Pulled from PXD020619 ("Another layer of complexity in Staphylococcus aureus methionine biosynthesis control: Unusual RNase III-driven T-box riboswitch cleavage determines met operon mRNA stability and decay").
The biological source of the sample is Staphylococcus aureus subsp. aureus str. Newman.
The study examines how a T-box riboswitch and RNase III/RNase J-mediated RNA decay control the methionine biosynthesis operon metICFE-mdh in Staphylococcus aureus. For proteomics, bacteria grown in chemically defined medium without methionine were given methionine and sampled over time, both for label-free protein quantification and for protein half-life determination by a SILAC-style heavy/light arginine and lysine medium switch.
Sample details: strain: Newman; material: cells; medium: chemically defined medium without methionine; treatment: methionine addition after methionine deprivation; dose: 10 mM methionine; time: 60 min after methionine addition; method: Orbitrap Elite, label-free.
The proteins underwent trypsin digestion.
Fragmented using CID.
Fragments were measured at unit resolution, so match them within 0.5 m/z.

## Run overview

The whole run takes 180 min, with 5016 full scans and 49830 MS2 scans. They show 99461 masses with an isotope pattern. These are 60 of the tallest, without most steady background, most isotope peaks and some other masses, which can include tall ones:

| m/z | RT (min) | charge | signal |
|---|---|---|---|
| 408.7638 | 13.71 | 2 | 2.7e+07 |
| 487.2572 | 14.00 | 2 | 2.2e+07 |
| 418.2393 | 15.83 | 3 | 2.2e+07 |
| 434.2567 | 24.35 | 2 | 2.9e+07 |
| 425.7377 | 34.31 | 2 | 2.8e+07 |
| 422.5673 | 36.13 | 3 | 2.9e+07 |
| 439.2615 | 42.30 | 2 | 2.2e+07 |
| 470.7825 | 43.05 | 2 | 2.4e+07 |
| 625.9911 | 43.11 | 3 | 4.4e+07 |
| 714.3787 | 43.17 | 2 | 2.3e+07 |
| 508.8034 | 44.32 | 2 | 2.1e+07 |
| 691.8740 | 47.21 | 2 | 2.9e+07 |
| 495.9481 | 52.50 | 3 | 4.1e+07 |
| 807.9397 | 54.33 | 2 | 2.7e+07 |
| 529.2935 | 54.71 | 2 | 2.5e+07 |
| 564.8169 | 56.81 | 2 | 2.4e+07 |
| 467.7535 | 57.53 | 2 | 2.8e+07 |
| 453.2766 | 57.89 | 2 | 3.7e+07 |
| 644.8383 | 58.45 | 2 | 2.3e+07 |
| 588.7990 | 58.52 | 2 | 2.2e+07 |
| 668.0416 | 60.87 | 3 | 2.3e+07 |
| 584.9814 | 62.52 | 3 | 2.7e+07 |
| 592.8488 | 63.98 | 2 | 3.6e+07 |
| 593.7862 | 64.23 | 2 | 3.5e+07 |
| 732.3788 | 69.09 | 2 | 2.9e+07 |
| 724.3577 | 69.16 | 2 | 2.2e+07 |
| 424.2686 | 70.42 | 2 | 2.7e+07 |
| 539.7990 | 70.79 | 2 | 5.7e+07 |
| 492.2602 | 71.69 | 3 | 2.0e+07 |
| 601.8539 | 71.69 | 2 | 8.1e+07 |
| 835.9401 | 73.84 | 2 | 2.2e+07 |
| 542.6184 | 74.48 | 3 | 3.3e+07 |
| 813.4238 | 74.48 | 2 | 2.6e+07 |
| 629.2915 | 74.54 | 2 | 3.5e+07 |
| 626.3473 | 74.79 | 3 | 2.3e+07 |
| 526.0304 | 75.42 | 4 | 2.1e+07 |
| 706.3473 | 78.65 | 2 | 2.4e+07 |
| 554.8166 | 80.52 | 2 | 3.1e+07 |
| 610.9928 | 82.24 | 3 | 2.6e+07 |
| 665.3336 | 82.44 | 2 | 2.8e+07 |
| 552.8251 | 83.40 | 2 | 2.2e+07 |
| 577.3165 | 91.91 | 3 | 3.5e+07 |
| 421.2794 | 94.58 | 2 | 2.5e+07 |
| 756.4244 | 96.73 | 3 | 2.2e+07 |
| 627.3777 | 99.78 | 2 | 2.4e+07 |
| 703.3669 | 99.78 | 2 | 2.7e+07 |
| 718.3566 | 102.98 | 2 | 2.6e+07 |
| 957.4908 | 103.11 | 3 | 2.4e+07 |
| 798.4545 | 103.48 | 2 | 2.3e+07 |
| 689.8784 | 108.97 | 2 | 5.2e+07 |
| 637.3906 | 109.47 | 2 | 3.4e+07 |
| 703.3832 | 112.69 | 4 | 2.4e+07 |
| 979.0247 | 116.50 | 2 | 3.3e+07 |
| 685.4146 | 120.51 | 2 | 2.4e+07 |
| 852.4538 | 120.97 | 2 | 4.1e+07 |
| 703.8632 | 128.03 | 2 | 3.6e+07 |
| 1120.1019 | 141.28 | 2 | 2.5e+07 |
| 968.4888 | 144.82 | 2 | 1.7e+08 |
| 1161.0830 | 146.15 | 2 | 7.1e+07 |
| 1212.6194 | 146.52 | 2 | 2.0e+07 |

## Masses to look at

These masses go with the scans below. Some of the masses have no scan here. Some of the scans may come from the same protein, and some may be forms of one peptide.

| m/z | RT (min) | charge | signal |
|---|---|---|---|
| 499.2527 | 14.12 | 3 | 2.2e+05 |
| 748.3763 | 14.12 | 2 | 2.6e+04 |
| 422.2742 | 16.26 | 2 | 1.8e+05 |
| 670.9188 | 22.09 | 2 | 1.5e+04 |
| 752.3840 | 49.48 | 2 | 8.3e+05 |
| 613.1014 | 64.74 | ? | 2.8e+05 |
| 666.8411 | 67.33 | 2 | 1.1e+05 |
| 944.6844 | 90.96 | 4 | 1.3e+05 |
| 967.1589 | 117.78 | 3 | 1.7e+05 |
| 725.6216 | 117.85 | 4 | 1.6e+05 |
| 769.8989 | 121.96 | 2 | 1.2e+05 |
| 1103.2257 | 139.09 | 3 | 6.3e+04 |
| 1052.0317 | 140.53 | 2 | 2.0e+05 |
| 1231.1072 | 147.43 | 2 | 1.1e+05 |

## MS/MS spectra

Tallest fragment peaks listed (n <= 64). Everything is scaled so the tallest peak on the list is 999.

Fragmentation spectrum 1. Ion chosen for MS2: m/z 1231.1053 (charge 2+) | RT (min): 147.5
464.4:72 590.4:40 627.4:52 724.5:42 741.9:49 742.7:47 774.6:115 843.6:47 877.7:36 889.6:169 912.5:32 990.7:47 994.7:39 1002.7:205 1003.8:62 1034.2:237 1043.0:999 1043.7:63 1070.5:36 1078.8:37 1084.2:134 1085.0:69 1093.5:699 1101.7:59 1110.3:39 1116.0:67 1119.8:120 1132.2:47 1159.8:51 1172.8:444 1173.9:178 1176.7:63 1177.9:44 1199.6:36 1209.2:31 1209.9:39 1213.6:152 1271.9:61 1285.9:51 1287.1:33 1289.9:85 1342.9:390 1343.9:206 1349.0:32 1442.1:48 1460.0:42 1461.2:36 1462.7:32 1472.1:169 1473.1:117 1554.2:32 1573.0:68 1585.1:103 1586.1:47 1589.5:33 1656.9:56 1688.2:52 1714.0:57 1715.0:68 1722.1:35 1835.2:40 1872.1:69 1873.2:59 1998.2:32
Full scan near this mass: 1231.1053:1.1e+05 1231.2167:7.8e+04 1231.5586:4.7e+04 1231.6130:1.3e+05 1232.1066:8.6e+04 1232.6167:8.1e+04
Possible identities:
- YITPDGTELEGLGILDFYTESK (confidence 0.99)
Peak annotations:
y4 464.4
y5 627.4
y6 774.6
y7 889.6
y8 1002.7
y10 1172.8
y11 1285.9
y12 1342.9
y13 1472.1
y14 1585.1
y15 1714.0
y17 1872.1
y19++ 1043.0
y20++ 1093.5
b5 590.4
b8 877.7
b9 990.7
b10 1119.8
b11 1176.7
b12 1289.9
b14 1460.0
b15 1573.0
b16 1688.2
b17 1835.2
b18 1998.2
y20-H2O++ 1084.2
b10-H2O 1101.7
b12-H2O 1271.9
b14-H2O 1442.1
y8 M+1 1003.8
y10 M+1 1173.9
b11 M+1 1177.9
y12 M+1 1343.9
b14 M+1 1461.2
y13 M+1 1473.1
y14 M+1 1586.1
y15 M+1 1715.0
y17 M+1 1873.2

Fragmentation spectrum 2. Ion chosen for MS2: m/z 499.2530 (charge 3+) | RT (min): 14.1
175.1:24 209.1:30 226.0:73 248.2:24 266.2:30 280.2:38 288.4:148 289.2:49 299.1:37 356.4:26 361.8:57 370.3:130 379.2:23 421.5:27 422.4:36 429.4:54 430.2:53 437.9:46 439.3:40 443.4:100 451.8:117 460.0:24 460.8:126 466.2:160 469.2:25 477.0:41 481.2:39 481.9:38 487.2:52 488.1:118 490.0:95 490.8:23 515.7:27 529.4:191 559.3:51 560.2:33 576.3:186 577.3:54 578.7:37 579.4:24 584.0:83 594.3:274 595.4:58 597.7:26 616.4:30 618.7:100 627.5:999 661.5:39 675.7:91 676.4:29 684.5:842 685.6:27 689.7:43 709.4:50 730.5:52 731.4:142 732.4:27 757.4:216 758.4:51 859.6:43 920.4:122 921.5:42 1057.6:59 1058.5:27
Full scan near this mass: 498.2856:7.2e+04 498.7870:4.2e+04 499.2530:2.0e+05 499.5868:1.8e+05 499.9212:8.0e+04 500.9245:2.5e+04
Possible identities:
- KNPVHYYQYQR (confidence 0.99)
Peak annotations:
y1 175.1
y3 466.2
y4 594.3
y5 757.4
y5++ 379.2
y6 920.4
y6++ 460.8
y7 1057.6
y7++ 529.4
y9++ 627.5
y10++ 684.5
b4 439.3
b5 576.3
b6++ 370.3
b7++ 451.8
b8++ 515.7
b10++ 661.5
b5-NH3 559.3
y4 M+1 595.4
y5 M+1 758.4
y6 M+1 921.5
y7 M+1 1058.5

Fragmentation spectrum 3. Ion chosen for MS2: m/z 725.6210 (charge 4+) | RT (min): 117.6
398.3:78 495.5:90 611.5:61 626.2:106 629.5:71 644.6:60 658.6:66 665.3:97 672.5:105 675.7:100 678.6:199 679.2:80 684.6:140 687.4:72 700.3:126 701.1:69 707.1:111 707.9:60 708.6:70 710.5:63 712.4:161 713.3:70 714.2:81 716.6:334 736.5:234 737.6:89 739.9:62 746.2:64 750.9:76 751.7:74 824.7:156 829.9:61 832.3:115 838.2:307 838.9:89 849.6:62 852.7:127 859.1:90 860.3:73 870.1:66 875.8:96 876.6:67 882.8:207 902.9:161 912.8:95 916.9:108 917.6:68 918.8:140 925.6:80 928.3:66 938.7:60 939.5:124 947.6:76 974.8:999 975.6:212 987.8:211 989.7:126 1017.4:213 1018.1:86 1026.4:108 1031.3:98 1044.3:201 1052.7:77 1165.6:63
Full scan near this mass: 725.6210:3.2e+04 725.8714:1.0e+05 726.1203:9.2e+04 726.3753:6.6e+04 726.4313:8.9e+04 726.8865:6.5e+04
Possible identities:
- HVLVIFPHPDDETFSSAGTLANYIQK (confidence 0.90)
Peak annotations:
y5 665.3
y6 736.5
y7 849.6
y11 1165.6
b14++ 824.7
b19++ 1026.4
b19+++ 684.6
b23+++ 838.2
b25+++ 918.8
b8-H2O 925.6
b15-H2O++ 859.1
y13++ or b12++ 700.3
y6 M+1 737.6

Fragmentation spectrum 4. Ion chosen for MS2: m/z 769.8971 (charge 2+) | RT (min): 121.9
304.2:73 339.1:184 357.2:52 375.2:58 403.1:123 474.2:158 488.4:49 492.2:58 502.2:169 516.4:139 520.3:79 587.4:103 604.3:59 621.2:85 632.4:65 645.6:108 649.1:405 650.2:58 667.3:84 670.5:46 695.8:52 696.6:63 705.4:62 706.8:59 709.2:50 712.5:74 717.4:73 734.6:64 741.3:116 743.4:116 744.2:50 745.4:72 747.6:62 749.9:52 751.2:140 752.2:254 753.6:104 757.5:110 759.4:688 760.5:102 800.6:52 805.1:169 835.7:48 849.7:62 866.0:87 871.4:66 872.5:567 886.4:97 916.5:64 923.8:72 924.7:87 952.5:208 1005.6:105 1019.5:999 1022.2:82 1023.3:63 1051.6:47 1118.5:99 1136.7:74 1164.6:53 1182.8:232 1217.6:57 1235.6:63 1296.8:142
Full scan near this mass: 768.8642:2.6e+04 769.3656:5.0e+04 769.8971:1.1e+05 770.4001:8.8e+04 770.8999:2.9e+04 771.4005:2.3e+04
Possible identities:
- ELNYFINELVER (confidence 0.99)
Peak annotations:
y2 304.2
y3 403.1
y4 516.4
y5 645.6
y6 759.4
y7 872.5
y8 1019.5
y9 1182.8
y10 1296.8
y10++ 649.1
y11++ 705.4
b3 357.2
b4 520.3
b5 667.3
b9 1136.7
b10 1235.6
y9-H2O 1164.6
b3-H2O 339.1
b4-H2O 502.2
b8-H2O 1005.6
b9-H2O 1118.5
b10-H2O 1217.6
a4 492.2
y6 M+1 760.5

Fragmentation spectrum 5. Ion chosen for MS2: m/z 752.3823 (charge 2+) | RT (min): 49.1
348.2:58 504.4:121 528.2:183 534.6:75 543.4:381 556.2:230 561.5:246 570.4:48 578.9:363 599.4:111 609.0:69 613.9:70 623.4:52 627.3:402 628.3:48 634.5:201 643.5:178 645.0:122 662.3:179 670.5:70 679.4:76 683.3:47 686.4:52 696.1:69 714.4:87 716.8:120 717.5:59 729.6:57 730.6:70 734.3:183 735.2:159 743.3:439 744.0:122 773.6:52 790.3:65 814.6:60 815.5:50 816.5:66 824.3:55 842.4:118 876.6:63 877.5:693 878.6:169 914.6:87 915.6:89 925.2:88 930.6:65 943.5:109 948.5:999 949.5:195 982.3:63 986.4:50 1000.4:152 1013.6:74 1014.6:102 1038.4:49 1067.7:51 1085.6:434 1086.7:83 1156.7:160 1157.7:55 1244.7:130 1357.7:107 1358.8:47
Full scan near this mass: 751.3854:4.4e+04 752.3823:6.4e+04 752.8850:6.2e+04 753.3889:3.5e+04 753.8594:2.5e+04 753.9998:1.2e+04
Possible identities:
- AFEAHASQTGPFLK (confidence 0.99)
Peak annotations:
y4 504.4
y5 561.5
y6 662.3
y7 790.3
y8 877.5
y9 948.5
y10 1085.6
y11 1156.7
y11++ 578.9
y12++ 643.5
y13++ 716.8
b3 348.2
b5 556.2
b6 627.3
b7 714.4
b8 842.4
b9 943.5
b10 1000.4
b12 1244.7
b13 1357.7
y9-H2O 930.6
y12-H2O++ 634.5
b8-H2O 824.3
a5 528.2
y10++ or y5-H2O 543.4
precursor-H2O++ 743.3
b6 M+1 628.3
y8 M+1 878.6
y9 M+1 949.5
y10 M+1 1086.7
y11 M+1 1157.7
b13 M+1 1358.8

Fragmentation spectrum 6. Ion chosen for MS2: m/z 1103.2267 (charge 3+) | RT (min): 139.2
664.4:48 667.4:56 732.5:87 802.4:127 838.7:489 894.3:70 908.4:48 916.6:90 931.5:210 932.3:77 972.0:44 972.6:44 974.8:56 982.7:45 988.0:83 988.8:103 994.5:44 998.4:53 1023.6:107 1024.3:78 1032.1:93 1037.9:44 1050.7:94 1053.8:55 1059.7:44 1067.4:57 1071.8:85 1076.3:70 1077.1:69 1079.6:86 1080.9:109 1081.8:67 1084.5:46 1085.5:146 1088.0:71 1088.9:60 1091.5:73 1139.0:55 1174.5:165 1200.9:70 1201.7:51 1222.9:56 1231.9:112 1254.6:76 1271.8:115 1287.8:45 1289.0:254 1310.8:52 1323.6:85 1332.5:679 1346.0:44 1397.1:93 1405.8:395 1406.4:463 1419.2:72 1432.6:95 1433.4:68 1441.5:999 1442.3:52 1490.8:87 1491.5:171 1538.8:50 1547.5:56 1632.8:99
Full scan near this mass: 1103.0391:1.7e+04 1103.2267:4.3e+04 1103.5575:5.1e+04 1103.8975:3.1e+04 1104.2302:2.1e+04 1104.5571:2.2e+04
Possible identities:
- LTLVAFSNDATEALGEPDIQNDITDFKELK (confidence 0.99)
Peak annotations:
y5 664.4
y14++ 838.7
y16++ 931.5
y17++ 988.0
y18++ 1023.6
y19++ 1088.0
y21++ 1174.5
y22++ 1231.9
y23++ 1289.0
y24++ 1332.5
y25++ 1405.8
y26++ 1441.5
y27++ 1490.8
y28++ 1547.5
y28+++ 1032.1
b7 732.5
b16 1632.8
y25-NH3++ or y25-H2O++ 1397.1

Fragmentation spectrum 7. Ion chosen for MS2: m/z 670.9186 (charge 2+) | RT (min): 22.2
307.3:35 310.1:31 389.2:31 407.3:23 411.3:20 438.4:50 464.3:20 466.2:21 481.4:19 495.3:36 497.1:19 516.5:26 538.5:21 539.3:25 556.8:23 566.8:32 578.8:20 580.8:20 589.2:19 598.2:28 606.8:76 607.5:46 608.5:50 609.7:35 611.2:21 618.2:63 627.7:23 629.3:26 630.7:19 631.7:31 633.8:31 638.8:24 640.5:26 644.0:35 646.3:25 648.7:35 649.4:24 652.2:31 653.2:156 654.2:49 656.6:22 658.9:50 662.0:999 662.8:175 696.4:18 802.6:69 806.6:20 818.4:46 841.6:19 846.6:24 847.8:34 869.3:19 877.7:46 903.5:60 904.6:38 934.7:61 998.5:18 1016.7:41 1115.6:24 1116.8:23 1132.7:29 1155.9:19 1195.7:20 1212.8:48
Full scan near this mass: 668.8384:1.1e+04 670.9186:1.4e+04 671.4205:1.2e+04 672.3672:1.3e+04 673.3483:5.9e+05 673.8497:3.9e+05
Possible identities: unassigned

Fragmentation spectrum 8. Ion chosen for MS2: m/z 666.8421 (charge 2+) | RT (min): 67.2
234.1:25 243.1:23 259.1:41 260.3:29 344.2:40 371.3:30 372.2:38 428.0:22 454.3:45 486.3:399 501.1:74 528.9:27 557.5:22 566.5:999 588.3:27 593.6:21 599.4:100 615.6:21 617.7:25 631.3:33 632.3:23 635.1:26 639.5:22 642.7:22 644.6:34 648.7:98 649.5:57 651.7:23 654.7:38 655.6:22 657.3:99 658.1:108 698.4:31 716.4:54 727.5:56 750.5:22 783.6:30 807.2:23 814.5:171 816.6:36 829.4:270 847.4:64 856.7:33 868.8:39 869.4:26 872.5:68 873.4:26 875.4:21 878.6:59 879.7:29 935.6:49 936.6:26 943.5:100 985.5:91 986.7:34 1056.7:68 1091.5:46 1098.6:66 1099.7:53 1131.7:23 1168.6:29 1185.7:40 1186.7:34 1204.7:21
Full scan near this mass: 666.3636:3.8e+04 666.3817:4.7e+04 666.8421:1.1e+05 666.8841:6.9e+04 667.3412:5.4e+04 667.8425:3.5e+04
Possible identities:
- EM[+15.9949]IESQLPEIK (confidence 0.99)
Peak annotations:
y4 486.3
y5 599.4
y6 727.5
y7 814.5
y8 943.5
y9 1056.7
b7 847.4
y2-NH3 243.1
y3-H2O 371.3
b2-H2O 259.1
b5-H2O 588.3
b6-H2O 716.4
b7-H2O 829.4
b10-H2O 1168.6
precursor-H2O++ 658.1

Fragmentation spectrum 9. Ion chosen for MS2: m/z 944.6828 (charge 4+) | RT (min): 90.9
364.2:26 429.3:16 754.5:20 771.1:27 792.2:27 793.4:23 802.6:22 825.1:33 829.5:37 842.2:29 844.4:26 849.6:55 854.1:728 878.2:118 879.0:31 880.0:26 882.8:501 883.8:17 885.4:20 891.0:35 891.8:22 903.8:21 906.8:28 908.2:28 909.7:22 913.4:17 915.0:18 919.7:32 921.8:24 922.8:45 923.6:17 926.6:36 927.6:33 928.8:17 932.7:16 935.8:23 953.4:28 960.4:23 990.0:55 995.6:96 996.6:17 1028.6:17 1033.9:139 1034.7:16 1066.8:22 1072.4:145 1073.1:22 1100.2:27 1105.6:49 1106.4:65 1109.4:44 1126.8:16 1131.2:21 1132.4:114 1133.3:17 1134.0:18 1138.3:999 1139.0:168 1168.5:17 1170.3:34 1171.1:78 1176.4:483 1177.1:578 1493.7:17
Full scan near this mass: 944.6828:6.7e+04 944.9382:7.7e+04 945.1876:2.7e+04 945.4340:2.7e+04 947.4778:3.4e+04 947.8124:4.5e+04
Possible identities:
- TFDPTDDQGQFFDRGESYQPVIFYHDEHQKK at M+1 (confidence 0.65)
Peak annotations:
y12++ 771.1
y18++ 1131.2
y24+++ 995.6
y25+++ 1033.9
y28+++ 1138.3
y29+++ 1176.4
b3 364.2
b7 792.2

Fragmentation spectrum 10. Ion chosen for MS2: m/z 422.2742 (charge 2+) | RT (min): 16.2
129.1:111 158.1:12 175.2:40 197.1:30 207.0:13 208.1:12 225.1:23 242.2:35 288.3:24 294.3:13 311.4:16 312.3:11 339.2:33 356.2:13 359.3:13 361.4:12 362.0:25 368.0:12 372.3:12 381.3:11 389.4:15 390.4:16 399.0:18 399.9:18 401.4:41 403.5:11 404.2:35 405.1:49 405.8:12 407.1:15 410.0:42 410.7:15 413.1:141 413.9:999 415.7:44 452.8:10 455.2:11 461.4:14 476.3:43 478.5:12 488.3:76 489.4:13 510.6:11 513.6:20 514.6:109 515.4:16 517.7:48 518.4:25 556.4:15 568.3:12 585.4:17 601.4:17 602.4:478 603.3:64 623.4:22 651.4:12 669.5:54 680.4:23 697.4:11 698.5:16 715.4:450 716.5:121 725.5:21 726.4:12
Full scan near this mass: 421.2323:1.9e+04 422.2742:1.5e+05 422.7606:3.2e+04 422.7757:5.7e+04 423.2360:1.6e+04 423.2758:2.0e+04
Possible identities:
- KLNSIIR (confidence 0.99)
Peak annotations:
y1 175.2
y2 288.3
y3 401.4
y4 488.3
y5 602.4
y6 715.4
b2 242.2
b6 669.5
b2-NH3 225.1
b3-NH3 339.2
precursor-H2O++ 413.1
y4 M+1 489.4
y5 M+1 603.3
y6 M+1 716.5

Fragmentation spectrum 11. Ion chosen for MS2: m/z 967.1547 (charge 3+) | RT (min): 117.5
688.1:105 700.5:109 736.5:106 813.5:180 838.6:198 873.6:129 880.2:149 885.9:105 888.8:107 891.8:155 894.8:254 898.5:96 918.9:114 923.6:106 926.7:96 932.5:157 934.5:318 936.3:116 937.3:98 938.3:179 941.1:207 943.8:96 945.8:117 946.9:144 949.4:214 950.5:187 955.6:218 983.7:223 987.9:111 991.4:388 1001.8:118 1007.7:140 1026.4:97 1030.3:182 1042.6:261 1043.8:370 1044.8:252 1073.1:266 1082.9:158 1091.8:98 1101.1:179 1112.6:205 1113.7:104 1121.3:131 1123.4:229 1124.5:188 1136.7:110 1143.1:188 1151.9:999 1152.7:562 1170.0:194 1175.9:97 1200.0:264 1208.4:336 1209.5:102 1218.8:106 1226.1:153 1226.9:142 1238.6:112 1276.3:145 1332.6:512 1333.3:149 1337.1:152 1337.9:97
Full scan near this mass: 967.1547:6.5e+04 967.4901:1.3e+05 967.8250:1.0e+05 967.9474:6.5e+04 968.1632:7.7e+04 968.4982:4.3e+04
Possible identities:
- HVLVIFPHPDDETFSSAGTLANYIQK (confidence 0.90)
Peak annotations:
y6 736.5
y9 1007.7
y22++ 1226.1
y24++ 1332.6
y13++ or b12++ 700.5

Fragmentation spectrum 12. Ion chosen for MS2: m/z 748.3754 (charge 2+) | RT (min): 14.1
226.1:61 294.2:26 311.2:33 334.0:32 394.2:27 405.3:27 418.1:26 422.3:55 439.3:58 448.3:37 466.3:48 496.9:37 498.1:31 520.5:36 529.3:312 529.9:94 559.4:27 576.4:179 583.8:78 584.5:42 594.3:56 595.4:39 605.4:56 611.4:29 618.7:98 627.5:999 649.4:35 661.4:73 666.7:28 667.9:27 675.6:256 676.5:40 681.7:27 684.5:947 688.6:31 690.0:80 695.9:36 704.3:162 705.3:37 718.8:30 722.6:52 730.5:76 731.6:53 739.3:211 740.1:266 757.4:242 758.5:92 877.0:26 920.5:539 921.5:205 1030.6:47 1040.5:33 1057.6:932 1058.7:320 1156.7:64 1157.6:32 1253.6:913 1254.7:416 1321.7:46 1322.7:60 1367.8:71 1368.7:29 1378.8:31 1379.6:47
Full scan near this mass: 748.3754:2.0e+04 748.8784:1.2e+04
The same neutral mass as scan 2, in a different charge state and at about the same time. The peaks in common include scan 2's y3, y4, y5, y6, y7, y7++, y9++ and y10++.
Possible identities:
- KNPVHYYQYQR (confidence 0.99)
Peak annotations:
y3 466.3
y4 594.3
y5 757.4
y6 920.5
y7 1057.6
y7++ 529.3
y8 1156.7
y9 1253.6
y9++ 627.5
y10 1367.8
y10++ 684.5
b4 439.3
b5 576.4
b8 1030.6
b10 1321.7
y3-H2O 448.3
y7-NH3 1040.5
b2-NH3 226.1
b4-NH3 422.3
b5-NH3 559.4
b6-NH3 722.6
y5 M+1 758.5
y6 M+1 921.5
y7 M+1 1058.7
y8 M+1 1157.6
y9 M+1 1254.7
y10 M+1 1368.7

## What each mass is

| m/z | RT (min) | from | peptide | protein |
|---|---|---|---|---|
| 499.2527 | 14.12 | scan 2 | KNPVHYYQYQR | msrA2 |
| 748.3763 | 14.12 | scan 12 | KNPVHYYQYQR | msrA2 |
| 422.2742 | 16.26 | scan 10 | KLNSIIR | murG |
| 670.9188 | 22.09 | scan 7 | unlabelled | - |
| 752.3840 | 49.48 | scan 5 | AFEAHASQTGPFLK | Uncharacterized protein (A0A0H3KEM8) |
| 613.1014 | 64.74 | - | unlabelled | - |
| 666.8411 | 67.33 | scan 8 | EM[+15.9949]IESQLPEIK | murG |
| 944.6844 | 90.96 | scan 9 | TFDPTDDQGQFFDRGESYQPVIFYHDEHQKK at M+1 (uncertain) | msrA2, if the peptide is right |
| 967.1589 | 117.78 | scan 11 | HVLVIFPHPDDETFSSAGTLANYIQK | Uncharacterized protein (A0A0H3KEM8) |
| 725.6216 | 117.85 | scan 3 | HVLVIFPHPDDETFSSAGTLANYIQK | Uncharacterized protein (A0A0H3KEM8) |
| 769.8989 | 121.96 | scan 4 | ELNYFINELVER | Oxidoreductase (A0A0H3K7H1) |
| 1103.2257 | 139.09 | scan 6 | LTLVAFSNDATEALGEPDIQNDITDFKELK | Uncharacterized protein (A0A0H3KEM8) |
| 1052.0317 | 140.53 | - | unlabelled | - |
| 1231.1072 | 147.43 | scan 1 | YITPDGTELEGLGILDFYTESK | gatD |

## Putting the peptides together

- Scans 3, 5, 6 and 11: 3 peptides of Uncharacterized protein (NWMN_0530, A0A0H3KEM8). These scans cover residues 6-31, 149-178 and 181-194 of its 221 residues.
- Scans 8 and 10: 2 peptides of UDP-N-acetylglucosamine--N-acetylmuramyl-(pentapeptide) pyrophosphoryl-undecaprenol N-acetylglucosamine transferase (murG, A6QGX0). These scans cover residues 44-54 and 201-207 of its 356 residues.